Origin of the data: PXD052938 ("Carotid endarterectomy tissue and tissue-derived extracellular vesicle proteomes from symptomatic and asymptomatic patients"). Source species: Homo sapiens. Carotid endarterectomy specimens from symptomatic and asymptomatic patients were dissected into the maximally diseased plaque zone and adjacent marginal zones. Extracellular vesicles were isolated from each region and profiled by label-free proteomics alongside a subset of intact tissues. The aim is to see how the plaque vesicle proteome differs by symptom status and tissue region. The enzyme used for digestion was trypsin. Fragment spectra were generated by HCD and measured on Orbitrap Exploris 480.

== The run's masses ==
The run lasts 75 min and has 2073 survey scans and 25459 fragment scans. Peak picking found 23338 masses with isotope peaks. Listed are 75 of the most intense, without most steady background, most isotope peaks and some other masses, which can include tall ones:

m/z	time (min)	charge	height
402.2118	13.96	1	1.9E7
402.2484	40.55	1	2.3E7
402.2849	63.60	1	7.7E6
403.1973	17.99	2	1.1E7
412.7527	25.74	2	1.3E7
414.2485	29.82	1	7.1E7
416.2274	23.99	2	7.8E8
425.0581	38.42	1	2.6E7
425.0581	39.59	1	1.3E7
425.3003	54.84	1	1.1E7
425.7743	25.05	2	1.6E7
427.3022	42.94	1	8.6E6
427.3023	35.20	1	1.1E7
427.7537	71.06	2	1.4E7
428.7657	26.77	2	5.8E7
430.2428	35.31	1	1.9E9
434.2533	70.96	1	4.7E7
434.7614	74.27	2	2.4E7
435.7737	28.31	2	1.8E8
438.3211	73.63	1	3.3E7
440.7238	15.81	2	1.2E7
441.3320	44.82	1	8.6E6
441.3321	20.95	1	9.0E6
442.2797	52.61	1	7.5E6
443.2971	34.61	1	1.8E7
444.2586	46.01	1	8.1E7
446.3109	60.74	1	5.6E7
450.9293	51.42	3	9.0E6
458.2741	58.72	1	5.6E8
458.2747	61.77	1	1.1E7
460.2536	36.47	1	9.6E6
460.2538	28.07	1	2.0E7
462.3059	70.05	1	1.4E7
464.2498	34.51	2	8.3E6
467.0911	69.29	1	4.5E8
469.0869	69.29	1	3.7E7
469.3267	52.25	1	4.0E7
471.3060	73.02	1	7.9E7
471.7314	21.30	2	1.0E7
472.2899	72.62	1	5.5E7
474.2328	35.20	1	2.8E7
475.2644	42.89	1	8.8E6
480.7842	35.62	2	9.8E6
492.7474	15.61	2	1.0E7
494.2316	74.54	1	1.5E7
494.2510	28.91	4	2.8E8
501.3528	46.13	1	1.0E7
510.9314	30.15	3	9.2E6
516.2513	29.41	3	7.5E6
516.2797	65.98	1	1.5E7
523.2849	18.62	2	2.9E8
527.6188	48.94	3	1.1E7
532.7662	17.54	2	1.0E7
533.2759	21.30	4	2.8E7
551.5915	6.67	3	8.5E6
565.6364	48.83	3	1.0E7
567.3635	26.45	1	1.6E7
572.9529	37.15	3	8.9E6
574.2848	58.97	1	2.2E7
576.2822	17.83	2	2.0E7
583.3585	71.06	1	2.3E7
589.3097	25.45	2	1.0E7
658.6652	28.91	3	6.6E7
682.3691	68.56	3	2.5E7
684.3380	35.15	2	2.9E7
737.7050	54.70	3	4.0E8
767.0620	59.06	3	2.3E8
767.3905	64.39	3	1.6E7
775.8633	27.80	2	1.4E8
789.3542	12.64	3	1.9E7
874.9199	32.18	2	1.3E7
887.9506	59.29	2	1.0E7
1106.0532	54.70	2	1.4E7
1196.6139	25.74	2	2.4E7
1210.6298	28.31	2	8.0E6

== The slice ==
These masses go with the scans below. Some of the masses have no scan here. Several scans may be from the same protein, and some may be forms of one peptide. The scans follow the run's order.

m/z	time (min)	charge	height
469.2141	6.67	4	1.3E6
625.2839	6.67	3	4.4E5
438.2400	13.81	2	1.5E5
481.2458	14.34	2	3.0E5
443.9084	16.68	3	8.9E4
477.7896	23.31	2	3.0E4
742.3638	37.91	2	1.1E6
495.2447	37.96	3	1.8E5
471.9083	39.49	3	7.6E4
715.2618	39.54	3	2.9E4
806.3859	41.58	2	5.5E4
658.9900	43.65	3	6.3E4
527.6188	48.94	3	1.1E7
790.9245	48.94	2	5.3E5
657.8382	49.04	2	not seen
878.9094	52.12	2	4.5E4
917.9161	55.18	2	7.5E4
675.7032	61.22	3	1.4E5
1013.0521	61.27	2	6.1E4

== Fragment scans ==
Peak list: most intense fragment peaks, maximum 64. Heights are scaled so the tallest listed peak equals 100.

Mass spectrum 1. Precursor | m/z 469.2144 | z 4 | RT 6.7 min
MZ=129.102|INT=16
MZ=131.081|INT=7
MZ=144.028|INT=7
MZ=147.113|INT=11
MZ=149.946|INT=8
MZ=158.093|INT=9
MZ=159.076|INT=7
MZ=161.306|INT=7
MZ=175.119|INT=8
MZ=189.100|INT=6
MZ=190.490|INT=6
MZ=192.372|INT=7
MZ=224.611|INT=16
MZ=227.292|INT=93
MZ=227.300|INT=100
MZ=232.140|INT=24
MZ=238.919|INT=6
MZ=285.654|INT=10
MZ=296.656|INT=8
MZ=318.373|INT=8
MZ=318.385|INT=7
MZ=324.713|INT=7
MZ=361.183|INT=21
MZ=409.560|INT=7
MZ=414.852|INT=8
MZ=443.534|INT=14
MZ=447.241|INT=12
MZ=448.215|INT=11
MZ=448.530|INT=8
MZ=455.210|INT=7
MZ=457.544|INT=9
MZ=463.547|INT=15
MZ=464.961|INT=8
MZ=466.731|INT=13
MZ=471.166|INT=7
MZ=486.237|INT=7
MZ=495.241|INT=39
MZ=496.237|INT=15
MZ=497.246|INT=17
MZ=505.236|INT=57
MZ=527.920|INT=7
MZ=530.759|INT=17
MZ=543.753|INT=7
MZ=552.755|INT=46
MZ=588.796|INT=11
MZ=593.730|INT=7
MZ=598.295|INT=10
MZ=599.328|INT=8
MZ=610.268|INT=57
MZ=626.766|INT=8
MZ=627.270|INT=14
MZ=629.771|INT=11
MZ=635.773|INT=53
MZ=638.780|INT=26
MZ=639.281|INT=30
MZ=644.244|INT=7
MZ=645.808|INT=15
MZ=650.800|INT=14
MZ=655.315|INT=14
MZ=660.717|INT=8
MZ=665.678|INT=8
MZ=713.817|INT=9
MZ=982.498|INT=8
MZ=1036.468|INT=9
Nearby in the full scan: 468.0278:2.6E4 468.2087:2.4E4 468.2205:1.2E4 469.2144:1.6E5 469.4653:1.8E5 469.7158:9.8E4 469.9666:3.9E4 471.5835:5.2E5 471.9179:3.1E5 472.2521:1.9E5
Interpreted peaks: y1 (175.119); y2 (232.140); y3 (361.183); y4 (448.215); y4²⁺ (224.611); y5 (505.236); y9²⁺ (466.731); y10²⁺ (495.241); y11²⁺ (552.755); y12²⁺ (610.268); y13²⁺ (638.780); b5 (497.246); b6 (598.295); b7 (655.315); b13²⁺ (635.773); b15²⁺ (713.817); y1-NH3 (158.093); y10-H2O²⁺ (486.237); y11-H2O²⁺ (543.753); y13-H2O²⁺ (629.771); b13-H2O²⁺ (626.766); precursor-NH3⁴⁺ (464.961); int TG-CO (131.081); int TG (159.076); y13²⁺ M+1 (639.281)
ID: GPRGETGDDGRDGVGSEGR
Est. probability: 99%

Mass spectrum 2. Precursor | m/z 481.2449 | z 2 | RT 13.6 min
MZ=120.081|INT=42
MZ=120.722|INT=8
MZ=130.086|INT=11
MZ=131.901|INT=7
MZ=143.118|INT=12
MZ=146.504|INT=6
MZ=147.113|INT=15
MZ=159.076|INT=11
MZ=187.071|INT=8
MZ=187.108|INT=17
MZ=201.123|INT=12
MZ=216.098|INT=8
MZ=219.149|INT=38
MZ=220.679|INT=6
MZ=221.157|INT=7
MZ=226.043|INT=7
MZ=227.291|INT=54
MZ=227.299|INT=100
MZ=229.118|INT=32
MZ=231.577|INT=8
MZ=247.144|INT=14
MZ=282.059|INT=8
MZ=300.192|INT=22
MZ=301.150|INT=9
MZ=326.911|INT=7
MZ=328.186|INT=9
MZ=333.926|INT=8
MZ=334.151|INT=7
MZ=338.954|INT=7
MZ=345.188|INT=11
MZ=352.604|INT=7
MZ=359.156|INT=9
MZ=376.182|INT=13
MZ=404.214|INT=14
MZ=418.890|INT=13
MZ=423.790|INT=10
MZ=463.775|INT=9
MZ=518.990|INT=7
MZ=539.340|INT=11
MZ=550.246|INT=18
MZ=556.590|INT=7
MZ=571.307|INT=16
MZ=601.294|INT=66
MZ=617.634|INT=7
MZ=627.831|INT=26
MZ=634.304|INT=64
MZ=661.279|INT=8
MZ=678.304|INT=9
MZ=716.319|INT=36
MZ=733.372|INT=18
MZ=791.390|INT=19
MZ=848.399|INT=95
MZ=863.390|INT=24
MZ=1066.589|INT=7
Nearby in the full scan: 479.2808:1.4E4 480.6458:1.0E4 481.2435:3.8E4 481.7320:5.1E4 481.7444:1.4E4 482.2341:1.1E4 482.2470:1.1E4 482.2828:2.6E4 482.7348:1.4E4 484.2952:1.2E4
Interpreted peaks: y1 (147.113); y3 (404.214); y5 (634.304); y6 (733.372); y7 (848.399); b2 (229.118); b3 (328.186); y1-NH3 (130.086); a2 (201.123); a3 (300.192); int TEQ (359.156)
ID: LN(deam)VTEQEK
Est. probability: 99%

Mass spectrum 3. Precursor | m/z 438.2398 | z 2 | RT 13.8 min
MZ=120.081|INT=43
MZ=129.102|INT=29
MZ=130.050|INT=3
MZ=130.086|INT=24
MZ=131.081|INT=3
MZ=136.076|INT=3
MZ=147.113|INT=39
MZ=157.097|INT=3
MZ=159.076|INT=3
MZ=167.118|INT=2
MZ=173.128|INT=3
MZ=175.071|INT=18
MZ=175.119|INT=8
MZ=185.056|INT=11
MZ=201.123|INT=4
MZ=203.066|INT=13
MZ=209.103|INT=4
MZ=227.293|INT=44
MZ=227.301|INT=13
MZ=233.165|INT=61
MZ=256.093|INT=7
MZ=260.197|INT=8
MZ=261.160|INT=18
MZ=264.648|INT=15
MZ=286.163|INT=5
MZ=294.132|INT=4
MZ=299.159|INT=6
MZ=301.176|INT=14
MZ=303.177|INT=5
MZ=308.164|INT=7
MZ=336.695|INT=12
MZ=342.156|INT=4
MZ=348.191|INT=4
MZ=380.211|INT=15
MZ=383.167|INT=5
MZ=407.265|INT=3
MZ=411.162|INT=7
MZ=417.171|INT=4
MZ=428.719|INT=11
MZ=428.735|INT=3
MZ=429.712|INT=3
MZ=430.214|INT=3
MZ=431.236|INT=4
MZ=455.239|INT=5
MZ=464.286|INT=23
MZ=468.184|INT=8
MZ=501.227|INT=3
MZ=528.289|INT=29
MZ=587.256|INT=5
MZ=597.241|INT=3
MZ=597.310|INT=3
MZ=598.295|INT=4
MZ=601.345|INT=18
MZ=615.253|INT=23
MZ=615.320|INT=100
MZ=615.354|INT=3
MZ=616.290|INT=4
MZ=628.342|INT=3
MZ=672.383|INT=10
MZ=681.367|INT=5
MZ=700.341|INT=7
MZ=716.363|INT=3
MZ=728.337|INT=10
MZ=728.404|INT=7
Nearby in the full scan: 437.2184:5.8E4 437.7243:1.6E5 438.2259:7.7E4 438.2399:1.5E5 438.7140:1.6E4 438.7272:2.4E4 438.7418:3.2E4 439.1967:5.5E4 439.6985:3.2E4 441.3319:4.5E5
Interpreted peaks: y1 (175.119); y2 (303.177); y3 (431.236); y4 (528.289); y4²⁺ (264.648); y5 (615.320); y5²⁺ (308.164); y6 (728.404); b2 (261.160); b3 (348.191); y5-H2O (597.310); y5-NH3 (598.295); y5-H2O²⁺ (299.159); a2 (233.165); int IS-CO (173.128); int IS (201.123); imm(F) (120.081)
ID: FISPQQR
Est. probability: 99%

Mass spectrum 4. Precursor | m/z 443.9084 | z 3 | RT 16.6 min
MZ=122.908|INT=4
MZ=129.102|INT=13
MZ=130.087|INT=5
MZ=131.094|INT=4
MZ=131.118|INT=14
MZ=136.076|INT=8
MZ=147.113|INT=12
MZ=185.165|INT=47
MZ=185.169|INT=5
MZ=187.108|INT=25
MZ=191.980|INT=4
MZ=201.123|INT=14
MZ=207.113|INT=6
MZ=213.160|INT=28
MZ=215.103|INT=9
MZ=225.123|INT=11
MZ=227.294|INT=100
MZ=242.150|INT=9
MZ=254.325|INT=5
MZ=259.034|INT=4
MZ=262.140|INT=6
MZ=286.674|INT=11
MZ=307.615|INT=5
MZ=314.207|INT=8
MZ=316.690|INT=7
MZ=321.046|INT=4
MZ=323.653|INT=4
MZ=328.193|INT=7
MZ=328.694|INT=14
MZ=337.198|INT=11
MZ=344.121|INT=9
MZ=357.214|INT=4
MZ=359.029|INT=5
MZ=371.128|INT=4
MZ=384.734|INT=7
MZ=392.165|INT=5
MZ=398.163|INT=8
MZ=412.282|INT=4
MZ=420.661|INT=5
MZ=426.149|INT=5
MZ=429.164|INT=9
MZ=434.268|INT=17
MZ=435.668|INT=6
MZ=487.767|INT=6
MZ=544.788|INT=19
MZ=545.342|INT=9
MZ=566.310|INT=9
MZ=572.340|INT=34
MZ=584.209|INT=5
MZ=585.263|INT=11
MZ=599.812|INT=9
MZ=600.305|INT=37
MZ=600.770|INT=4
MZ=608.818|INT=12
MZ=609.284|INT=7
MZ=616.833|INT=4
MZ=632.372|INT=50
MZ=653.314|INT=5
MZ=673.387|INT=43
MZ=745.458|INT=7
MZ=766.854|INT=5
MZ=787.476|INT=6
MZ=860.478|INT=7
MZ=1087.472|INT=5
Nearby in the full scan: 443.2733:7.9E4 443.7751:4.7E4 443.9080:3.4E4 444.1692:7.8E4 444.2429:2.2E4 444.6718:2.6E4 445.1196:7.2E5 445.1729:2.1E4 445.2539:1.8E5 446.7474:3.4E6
Interpreted peaks: y1 (147.113); y4 (545.342); y5 (632.372); y5²⁺ (316.690); y6 (745.458); y7 (860.478); y8²⁺ (487.767); y9²⁺ (544.788); y10²⁺ (608.818); b2 (242.150); b5 (585.263); y1-H2O (129.102); y1-NH3 (130.087); y10-H2O²⁺ (599.812); y10-NH3²⁺ (600.305); b2-NH3 (225.123); int NND (344.121)
ID: LQNNDISELRK
Est. probability: 99%

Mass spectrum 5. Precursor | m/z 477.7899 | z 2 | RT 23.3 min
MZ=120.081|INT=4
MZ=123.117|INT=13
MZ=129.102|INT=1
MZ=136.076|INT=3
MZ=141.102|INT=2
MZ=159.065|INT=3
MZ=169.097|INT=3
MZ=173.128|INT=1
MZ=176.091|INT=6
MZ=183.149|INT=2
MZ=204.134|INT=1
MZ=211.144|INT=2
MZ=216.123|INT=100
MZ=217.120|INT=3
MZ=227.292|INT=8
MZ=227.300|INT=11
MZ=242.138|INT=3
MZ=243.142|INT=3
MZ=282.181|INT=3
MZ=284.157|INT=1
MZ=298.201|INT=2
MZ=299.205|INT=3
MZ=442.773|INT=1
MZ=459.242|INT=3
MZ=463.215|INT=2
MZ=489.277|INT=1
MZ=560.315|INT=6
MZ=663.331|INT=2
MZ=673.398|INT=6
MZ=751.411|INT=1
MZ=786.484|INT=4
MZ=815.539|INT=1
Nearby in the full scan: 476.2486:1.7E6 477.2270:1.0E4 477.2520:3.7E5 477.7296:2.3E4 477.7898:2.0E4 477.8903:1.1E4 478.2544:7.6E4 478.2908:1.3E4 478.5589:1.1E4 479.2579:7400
Interpreted peaks: y4 (560.315); y5 (673.398); b3 (282.181); y1-H2O (129.102)
ID: AIPIQ(deam)QRK
Est. probability: 15%
Alternatives: AIPIQQ(deam)RK (15%)

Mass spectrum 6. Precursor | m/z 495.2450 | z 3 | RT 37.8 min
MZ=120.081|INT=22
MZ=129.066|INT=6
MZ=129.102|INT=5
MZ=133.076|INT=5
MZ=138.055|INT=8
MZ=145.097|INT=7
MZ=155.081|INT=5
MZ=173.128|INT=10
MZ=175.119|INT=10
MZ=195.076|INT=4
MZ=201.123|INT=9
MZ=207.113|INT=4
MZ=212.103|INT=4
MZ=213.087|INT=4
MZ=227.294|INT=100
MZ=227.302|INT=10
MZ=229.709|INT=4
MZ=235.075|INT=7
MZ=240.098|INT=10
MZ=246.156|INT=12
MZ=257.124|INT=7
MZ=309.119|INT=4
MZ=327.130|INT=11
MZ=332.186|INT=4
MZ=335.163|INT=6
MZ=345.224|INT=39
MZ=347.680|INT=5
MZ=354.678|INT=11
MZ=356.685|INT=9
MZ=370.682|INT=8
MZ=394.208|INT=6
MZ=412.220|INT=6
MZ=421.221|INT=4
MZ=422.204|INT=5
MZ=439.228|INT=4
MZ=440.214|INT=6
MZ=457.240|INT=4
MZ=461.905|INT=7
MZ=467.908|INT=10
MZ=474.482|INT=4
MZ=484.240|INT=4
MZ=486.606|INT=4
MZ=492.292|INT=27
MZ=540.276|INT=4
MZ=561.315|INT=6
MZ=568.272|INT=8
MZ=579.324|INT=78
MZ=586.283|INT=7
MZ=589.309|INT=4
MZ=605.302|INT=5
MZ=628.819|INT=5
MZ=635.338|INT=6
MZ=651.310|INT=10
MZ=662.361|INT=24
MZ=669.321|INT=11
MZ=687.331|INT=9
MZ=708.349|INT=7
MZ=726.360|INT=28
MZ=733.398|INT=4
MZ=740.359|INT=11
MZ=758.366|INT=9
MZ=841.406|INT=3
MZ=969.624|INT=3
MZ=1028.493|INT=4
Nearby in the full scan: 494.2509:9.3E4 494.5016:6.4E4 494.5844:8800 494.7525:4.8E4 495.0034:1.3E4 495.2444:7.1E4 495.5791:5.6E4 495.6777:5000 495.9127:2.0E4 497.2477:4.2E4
Interpreted peaks: y1 (175.119); y2 (246.156); y3 (345.224); y4 (492.292); y5 (579.324); y6 (726.360); b2 (257.124); b4 (457.240); b5 (586.283); b6 (687.331); b7 (758.366); y5-H2O (561.315); y6-CH4SO (662.361); y6-H2O (708.349); y6-H2O²⁺ (354.678); y7-CH4SO (733.398); y11-H2O²⁺ (605.302); b2-NH3 (240.098); b3-NH3 (327.130); b4-H2O (439.228); b4-NH3 (440.214); b5-H2O (568.272); b6-H2O (669.321); b7-H2O (740.359); b8-CH4SO (841.406); int SL-CO (173.128); int SL (201.123); int M(ox)S (235.075); imm(F) (120.081)
ID: QQSLETAM(ox)SFVAR
Est. probability: 99%

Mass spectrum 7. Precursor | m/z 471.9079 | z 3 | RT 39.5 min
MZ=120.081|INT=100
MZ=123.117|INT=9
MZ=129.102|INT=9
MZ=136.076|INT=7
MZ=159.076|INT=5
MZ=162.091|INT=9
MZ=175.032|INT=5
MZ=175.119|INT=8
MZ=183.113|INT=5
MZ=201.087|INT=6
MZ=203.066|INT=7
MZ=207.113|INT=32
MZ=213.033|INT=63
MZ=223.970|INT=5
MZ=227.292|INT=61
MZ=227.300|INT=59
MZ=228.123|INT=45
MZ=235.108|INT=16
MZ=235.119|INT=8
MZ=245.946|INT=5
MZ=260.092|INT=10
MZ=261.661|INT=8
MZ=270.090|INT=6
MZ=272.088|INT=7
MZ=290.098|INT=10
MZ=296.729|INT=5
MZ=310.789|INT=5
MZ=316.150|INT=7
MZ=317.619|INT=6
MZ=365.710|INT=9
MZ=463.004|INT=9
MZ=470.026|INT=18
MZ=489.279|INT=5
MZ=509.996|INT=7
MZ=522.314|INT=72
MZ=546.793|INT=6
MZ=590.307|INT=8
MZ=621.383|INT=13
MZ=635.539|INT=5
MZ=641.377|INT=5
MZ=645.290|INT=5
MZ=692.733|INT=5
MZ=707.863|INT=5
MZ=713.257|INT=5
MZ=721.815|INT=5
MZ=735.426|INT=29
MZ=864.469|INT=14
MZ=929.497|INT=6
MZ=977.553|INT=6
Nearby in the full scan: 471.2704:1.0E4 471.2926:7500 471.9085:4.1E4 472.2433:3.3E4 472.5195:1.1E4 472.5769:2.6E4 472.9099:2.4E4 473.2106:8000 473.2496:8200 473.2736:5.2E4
Interpreted peaks: y1 (175.119); y4 (522.314); y4²⁺ (261.661); y5 (621.383); y6 (735.426); y7 (864.469); y8 (977.553); y8²⁺ (489.279); y9²⁺ (546.793); y10²⁺ (590.307); b2 (235.108); a2 (207.113); int SD (203.066); int PH (235.119); int SSD-H2O (272.088); int SSD (290.098); int SDL (316.150); imm(F) (120.081)
ID: FSSDLENVPHLR
Est. probability: 99%

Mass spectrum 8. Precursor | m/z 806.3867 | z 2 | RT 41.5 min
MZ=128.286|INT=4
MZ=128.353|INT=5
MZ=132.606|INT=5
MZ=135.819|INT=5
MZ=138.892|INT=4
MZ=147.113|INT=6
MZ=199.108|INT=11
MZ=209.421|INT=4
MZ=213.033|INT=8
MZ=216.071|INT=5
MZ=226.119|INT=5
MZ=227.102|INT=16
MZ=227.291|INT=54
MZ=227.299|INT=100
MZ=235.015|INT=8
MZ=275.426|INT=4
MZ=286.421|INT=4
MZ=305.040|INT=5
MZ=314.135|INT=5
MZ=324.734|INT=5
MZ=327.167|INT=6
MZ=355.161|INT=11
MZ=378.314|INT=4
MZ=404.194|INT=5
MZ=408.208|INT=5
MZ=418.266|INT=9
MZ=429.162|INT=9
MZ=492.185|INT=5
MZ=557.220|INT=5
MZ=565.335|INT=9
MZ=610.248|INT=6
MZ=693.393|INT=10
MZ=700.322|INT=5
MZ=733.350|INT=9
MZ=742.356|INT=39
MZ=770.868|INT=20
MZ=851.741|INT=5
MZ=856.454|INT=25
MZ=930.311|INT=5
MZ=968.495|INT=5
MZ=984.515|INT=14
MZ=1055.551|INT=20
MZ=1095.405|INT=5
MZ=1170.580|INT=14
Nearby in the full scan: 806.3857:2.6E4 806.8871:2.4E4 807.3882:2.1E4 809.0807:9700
Interpreted peaks: y1 (147.113); y4 (418.266); y5 (565.335); y6 (693.393); y7 (856.454); y8 (984.515); y9 (1055.551); y10 (1170.580); y13²⁺ (742.356); y14²⁺ (770.868); b3 (226.119); b4 (355.161); b6 (557.220); y13-H2O²⁺ (733.350); b7-H2O (610.248); a4 (327.167); int PES (314.135); int PESD (429.162)
ID: AGPESDAQYQFTGIK
Est. probability: 99%

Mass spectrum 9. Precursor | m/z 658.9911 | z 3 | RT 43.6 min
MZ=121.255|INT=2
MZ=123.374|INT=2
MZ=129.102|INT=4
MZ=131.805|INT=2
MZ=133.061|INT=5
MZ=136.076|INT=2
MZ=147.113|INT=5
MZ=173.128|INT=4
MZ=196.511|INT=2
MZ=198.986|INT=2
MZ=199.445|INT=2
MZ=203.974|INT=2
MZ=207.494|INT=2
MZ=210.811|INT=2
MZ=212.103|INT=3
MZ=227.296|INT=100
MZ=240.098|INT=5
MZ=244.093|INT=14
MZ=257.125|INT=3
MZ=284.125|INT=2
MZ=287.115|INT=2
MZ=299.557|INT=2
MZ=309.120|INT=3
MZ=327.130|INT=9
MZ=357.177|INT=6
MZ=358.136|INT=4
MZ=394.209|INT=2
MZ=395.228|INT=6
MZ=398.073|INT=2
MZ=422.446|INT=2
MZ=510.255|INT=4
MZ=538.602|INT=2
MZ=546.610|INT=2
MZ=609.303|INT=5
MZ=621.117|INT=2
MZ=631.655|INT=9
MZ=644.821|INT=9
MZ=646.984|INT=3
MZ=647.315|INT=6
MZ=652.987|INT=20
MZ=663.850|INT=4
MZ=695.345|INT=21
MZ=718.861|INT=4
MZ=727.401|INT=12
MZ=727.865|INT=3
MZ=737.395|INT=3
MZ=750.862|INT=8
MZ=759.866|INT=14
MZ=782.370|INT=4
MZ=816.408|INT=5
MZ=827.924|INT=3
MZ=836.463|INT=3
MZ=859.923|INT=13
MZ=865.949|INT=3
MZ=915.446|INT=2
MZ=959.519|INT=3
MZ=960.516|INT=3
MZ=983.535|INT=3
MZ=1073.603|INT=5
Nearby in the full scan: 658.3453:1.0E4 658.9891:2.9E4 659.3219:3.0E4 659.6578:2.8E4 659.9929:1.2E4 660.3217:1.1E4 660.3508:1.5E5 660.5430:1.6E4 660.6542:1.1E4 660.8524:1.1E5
Against scan 6, the neutral mass is about 491.24 Da heavier. Recurring here: scan 6's b2. Shifted by that mass: that scan's y2 to 737.395 (y6 here), y3 to 836.463 (y7 here), y4 to 983.535 (y8 here).
Interpreted peaks: y1 (147.113); y3 (395.228); y4 (510.255); y6 (737.395); y7 (836.463); y8 (983.535); y10²⁺ (609.303); y11²⁺ (644.821); y12²⁺ (695.345); y13²⁺ (759.866); y14²⁺ (816.408); y15²⁺ (859.923); b2 (257.125); y1-H2O (129.102); y13-CH4SO²⁺ (727.865); y13-H2O²⁺ (750.862); y15-CH4SO²⁺ (827.924); y16-NH3²⁺ (915.446); b2-NH3 (240.098); b3-NH3 (327.130); precursor-H2O³⁺ (652.987)
ID: QQSLETAM(ox)SFVARN(deam)TFK
Est. probability: 98%

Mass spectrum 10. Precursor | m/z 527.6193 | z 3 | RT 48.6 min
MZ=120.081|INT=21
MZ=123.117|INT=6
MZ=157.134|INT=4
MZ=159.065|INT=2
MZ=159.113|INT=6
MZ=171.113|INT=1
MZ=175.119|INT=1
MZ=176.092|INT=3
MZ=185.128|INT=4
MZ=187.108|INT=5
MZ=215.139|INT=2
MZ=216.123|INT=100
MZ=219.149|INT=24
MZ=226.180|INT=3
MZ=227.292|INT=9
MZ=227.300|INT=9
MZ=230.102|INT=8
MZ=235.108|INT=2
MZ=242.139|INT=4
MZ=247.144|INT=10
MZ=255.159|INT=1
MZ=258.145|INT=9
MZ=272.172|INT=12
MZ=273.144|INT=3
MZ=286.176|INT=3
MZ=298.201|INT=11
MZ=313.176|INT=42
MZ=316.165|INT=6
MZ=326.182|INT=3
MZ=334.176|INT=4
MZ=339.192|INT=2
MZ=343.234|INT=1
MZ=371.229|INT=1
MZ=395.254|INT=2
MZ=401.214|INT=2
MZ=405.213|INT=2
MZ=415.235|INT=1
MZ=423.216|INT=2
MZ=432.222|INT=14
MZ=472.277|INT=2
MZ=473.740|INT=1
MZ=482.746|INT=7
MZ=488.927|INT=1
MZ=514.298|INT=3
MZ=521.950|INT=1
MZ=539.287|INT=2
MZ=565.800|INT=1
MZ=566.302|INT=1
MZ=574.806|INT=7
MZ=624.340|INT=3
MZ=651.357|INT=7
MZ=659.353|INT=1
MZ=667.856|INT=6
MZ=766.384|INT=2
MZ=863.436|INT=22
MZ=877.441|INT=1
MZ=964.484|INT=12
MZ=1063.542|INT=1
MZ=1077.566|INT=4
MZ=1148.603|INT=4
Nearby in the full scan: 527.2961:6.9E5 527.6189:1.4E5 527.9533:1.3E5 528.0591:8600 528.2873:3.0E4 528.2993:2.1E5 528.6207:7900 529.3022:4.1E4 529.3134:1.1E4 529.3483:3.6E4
Interpreted peaks: y1 (175.119); y2 (272.172); y3 (401.214); y4 (514.298); y5 (651.357); y5²⁺ (326.182); y6 (766.384); y7 (863.436); y7²⁺ (432.222); y8 (964.484); y8²⁺ (482.746); y9 (1077.566); y9²⁺ (539.287); y10 (1148.603); y10²⁺ (574.806); y11²⁺ (624.340); y12²⁺ (667.856); b2 (247.144); b3 (334.176); y7-H2O²⁺ (423.216); y8-H2O²⁺ (473.740); y10-H2O²⁺ (565.800); b3-H2O (316.165); b4-H2O (415.235); a2 (219.149); int AI-CO (157.134); int SV-CO (159.113); int VA (171.113); int AI (185.128); int SV (187.108); int IT (215.139); int FS (235.108); int SVA (258.145); int AIT (286.176); int SVAI (371.229); int FSVA (405.213); imm(F) (120.081); y10-H2O²⁺ M+1 (566.302)
ID: VFSVAITPDHLEPR
Est. probability: 99%

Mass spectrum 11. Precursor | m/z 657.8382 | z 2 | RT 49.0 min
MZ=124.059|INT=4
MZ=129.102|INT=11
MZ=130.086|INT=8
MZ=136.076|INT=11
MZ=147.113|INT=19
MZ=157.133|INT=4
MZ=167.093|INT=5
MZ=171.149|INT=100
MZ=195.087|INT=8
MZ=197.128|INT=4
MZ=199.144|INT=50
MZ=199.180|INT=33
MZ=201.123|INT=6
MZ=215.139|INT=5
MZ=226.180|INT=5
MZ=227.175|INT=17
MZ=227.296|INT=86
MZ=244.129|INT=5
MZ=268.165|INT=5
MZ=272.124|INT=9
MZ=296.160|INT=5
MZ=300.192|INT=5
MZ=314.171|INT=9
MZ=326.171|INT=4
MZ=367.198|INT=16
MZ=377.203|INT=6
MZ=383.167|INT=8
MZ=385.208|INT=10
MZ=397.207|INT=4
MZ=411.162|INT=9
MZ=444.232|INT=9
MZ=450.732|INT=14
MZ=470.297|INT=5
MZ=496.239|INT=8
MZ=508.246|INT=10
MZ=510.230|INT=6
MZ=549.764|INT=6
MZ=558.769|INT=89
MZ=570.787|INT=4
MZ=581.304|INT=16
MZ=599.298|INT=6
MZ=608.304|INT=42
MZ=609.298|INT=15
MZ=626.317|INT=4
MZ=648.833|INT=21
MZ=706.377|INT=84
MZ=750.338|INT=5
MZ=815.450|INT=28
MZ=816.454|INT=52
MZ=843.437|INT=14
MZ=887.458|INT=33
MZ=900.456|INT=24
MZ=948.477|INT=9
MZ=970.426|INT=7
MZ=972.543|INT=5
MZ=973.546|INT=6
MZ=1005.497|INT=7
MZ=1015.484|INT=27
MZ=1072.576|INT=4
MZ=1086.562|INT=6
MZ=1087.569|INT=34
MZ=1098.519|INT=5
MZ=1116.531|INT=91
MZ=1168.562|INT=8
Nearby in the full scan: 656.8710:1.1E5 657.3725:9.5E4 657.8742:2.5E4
Interpreted peaks: y1 (147.113); y3 (367.198); y4 (496.239); y6 (706.377); y7 (843.437); y8 (900.456); y8²⁺ (450.732); y9 (1015.484); y9²⁺ (508.246); y10 (1116.531); y10²⁺ (558.769); y11²⁺ (608.304); b2 (199.144); b3 (300.192); b6 (609.298); b9 (948.477); b10 (1005.497); b11 (1168.562); y1-H2O (129.102); y1-NH3 (130.086); y10-H2O (1098.519); y10-H2O²⁺ (549.764); y11-H2O²⁺ (599.298); b4-H2O (397.207); a2 (171.149); a6 (581.304); precursor-H2O²⁺ (648.833); int GH-CO (167.093); int GH (195.087); int VT (201.123); int TDGH (411.162); imm(Y) (136.076)
ID: VVTDGHPLEGYK
Est. probability: 99%

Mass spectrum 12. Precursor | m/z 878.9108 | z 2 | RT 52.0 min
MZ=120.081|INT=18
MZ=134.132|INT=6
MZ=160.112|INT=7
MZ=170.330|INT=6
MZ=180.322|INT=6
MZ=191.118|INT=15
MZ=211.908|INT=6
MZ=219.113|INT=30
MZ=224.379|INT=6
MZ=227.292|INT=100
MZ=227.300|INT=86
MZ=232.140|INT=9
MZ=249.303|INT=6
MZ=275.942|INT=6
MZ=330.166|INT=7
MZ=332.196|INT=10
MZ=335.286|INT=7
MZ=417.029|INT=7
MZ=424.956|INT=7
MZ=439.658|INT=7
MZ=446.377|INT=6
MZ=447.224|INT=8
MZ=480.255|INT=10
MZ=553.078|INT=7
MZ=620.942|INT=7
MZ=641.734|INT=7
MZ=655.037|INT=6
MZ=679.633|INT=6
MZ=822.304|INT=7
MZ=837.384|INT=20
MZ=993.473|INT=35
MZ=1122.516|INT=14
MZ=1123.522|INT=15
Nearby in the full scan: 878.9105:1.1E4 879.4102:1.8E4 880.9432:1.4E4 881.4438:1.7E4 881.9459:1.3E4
Interpreted peaks: y2 (232.140); y4 (480.255); y7 (837.384); y9 (993.473); y10 (1122.516); b2 (219.113); b3 (332.196); b4 (447.224); a2 (191.118); int LDT (330.166); imm(F) (120.081); y10 M+1 (1123.522)
ID: FALDTSEGVNQDTFGR
Est. probability: 99%

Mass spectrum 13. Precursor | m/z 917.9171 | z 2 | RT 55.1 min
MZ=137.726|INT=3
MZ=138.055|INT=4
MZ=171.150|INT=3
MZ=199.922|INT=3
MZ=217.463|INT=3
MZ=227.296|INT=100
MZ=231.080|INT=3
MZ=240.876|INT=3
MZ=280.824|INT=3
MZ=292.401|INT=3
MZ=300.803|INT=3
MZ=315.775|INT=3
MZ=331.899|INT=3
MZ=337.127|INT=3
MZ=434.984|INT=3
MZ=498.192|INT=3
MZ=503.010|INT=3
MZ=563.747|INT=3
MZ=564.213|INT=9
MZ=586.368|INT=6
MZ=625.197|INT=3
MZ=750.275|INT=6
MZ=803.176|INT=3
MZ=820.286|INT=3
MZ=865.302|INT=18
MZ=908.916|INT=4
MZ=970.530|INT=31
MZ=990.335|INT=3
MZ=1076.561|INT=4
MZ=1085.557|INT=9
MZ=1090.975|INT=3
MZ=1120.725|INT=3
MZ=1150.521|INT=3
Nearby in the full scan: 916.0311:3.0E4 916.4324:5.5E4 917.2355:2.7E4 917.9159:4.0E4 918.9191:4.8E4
Interpreted peaks: y5 (586.368); y9 (970.530); y10 (1085.557); b2 (231.080); b5 (564.213); b7 (750.275); b8 (865.302); precursor-H2O²⁺ (908.916)
ID: M(ox)T(-h2o)AFDADDPATDNALLR
Est. probability: 30%
Alternatives: M(ox)TAFD(-h2o)ADDPATDNALLR (5%)

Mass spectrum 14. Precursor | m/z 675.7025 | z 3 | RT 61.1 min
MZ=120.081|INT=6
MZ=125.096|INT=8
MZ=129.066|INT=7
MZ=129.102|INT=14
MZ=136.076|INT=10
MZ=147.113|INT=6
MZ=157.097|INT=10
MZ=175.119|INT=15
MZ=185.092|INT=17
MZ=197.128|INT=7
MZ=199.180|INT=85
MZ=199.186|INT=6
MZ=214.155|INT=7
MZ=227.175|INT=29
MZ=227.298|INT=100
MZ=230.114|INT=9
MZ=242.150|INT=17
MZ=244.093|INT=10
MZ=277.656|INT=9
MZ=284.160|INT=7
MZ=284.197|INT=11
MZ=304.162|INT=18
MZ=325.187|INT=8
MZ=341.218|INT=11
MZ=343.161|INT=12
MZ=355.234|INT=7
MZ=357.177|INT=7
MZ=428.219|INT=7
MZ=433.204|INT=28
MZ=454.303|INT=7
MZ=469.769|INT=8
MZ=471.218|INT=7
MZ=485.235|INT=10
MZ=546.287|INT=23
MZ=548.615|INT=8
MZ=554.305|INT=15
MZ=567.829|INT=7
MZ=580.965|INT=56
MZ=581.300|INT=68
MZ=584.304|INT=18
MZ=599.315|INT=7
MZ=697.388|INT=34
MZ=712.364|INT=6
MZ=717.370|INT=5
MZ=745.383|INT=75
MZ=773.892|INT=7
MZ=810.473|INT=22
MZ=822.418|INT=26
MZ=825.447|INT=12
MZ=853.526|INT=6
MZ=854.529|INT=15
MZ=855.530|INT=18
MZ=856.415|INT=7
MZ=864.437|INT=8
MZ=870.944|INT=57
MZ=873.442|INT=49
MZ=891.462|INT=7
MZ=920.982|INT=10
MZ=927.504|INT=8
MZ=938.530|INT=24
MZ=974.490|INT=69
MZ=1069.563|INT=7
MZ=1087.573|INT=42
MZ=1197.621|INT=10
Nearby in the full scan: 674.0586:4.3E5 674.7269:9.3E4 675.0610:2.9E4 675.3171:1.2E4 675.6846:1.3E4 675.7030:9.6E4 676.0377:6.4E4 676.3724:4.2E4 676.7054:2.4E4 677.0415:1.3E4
Interpreted peaks: y1 (175.119); y2 (304.162); y3 (433.204); y4 (546.287); y6 (745.383); y7 (873.442); y8 (974.490); y9 (1087.573); b2 (227.175); b3 (284.197); b4 (355.234); b5 (454.303); b7 (697.388); b8 (810.473); b9 (938.530); y7-NH3 (856.415); y7-H2O²⁺ (428.219); y9-H2O (1069.563); y10-H2O (1197.621); y10-H2O²⁺ (599.315); y16-NH3²⁺ (891.462); a2 (199.180); int GA (129.066); int QI-CO (214.155); int TQ (230.114); int QI (242.150); int DQ (244.093); int IGAV (341.218); int VDQ (343.161); int DQI (357.177); int DQIQ (485.235)
ID: IIGAVDQIQLTQAQLEER
Est. probability: 99%

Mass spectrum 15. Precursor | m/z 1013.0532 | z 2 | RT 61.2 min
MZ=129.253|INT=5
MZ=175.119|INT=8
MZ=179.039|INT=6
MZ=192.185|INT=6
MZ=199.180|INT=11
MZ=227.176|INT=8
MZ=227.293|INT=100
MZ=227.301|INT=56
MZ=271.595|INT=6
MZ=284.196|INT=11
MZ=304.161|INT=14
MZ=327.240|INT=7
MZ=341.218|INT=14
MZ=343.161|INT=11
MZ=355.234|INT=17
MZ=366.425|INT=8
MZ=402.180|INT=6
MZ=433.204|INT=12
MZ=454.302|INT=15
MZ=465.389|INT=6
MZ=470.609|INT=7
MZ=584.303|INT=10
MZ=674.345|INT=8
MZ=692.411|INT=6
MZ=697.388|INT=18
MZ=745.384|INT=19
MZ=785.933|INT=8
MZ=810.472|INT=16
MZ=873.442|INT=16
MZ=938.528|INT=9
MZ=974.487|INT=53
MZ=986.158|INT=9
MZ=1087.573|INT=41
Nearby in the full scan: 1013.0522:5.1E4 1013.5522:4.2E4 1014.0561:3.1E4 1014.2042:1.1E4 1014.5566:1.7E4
Same neutral mass as scan 14, in a different charge state and at about the same time. The peaks in common include that scan's b9, y1, y2, y3, y6, y7, y8 and y9.
Interpreted peaks: y1 (175.119); y2 (304.161); y3 (433.204); y5 (674.345); y6 (745.384); y7 (873.442); y8 (974.487); y9 (1087.573); b2 (227.176); b3 (284.196); b4 (355.234); b5 (454.302); b7 (697.388); b8 (810.472); b9 (938.528); a2 (199.180); a4 (327.240); int IGAV (341.218); int VDQ (343.161)
ID: IIGAVDQIQLTQAQLEER
Est. probability: 99%

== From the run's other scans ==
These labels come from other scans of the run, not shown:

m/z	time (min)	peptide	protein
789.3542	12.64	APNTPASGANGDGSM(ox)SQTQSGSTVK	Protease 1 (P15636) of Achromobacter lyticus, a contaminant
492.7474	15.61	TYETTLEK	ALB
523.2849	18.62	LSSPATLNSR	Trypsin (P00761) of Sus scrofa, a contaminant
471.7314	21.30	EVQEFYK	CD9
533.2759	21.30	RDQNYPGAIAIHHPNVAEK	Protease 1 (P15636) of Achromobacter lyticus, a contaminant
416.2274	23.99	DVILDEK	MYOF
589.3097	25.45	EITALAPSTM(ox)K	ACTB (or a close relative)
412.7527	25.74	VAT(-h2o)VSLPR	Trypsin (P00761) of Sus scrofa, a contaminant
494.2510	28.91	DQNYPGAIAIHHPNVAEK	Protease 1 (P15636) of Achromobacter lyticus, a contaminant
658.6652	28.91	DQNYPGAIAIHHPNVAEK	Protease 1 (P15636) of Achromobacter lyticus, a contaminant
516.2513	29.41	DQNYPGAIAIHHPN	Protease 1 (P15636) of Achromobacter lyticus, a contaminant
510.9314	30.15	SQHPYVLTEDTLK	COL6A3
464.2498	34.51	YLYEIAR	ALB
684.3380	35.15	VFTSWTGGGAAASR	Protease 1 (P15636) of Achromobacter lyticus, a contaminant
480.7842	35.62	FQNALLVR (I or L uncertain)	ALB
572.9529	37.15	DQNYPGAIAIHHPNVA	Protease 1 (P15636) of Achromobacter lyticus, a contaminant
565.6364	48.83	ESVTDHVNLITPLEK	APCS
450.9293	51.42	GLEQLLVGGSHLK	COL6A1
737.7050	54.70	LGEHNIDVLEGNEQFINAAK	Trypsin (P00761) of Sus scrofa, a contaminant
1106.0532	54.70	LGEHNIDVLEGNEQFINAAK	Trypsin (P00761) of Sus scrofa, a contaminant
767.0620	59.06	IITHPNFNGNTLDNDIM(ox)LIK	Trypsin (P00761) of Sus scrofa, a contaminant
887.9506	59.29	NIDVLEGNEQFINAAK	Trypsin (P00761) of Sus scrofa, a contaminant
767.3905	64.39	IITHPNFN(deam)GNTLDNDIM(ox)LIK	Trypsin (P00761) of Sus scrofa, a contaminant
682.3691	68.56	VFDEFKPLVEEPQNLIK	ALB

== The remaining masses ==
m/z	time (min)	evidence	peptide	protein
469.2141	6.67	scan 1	GPRGETGDDGRDGVGSEGR	COL6A3
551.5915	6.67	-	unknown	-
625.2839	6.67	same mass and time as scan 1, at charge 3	GPRGETGDDGRDGVGSEGR	COL6A3
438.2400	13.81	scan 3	FISPQQR	MGP
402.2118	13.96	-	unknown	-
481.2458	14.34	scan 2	LN(deam)VTEQEK	ENO1
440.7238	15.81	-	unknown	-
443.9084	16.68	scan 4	LQNNDISELRK	BGN
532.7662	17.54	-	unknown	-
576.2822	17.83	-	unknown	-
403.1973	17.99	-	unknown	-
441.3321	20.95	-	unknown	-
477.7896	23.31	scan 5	AIPIQ(deam)QRK (only a guess)	UTRN, if the peptide is right
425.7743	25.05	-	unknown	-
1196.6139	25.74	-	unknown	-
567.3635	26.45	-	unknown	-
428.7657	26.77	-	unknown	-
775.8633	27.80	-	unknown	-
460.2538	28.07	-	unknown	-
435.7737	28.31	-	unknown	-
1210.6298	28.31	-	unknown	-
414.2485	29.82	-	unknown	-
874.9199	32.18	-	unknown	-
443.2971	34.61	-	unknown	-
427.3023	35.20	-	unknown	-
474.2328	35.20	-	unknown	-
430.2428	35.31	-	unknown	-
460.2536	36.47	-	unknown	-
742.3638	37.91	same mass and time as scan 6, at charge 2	QQSLETAM(ox)SFVAR	COL6A3
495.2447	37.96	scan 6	QQSLETAM(ox)SFVAR	COL6A3
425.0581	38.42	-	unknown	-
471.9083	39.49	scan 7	FSSDLENVPHLR	PRELP
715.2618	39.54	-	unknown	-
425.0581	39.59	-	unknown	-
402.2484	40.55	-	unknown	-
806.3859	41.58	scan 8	AGPESDAQYQFTGIK	ATP5MK
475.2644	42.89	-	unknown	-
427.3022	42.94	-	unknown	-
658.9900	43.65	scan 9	QQSLETAM(ox)SFVARN(deam)TFK	COL6A3
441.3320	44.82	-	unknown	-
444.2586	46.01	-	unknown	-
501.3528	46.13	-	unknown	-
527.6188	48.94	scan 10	VFSVAITPDHLEPR	COL6A1
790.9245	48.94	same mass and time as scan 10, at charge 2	VFSVAITPDHLEPR	COL6A1
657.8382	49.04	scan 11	VVTDGHPLEGYK	COL6A1
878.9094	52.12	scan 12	FALDTSEGVNQDTFGR	COL6A3
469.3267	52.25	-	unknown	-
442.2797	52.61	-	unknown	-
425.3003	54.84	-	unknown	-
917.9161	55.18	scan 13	M(ox)T(-h2o)AFDADDPATDNALLR (only a guess)	CDH13, if the peptide is right
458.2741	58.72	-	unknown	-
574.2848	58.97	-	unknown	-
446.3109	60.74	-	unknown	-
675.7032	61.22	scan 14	IIGAVDQIQLTQAQLEER	CAVIN1
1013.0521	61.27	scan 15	IIGAVDQIQLTQAQLEER	CAVIN1
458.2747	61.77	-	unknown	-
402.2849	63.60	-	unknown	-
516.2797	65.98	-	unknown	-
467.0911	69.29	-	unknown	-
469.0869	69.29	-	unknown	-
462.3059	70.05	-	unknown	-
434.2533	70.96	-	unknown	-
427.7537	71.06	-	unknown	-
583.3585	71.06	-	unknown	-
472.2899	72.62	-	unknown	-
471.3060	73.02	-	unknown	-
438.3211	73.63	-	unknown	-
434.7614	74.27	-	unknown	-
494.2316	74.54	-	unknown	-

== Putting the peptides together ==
- Scans 1, 6, 9 and 12: 4 peptides of Collagen alpha-3(VI) chain (COL6A3, P12111). These scans cover residues 2288-2306, 2405-2420 and 2484-2500 of its 3177 residues.
- Scans 10 and 11: 2 peptides of Collagen alpha-1(VI) chain (COL6A1, P12109). These scans cover residues 155-166 and 186-199 of its 1028 residues.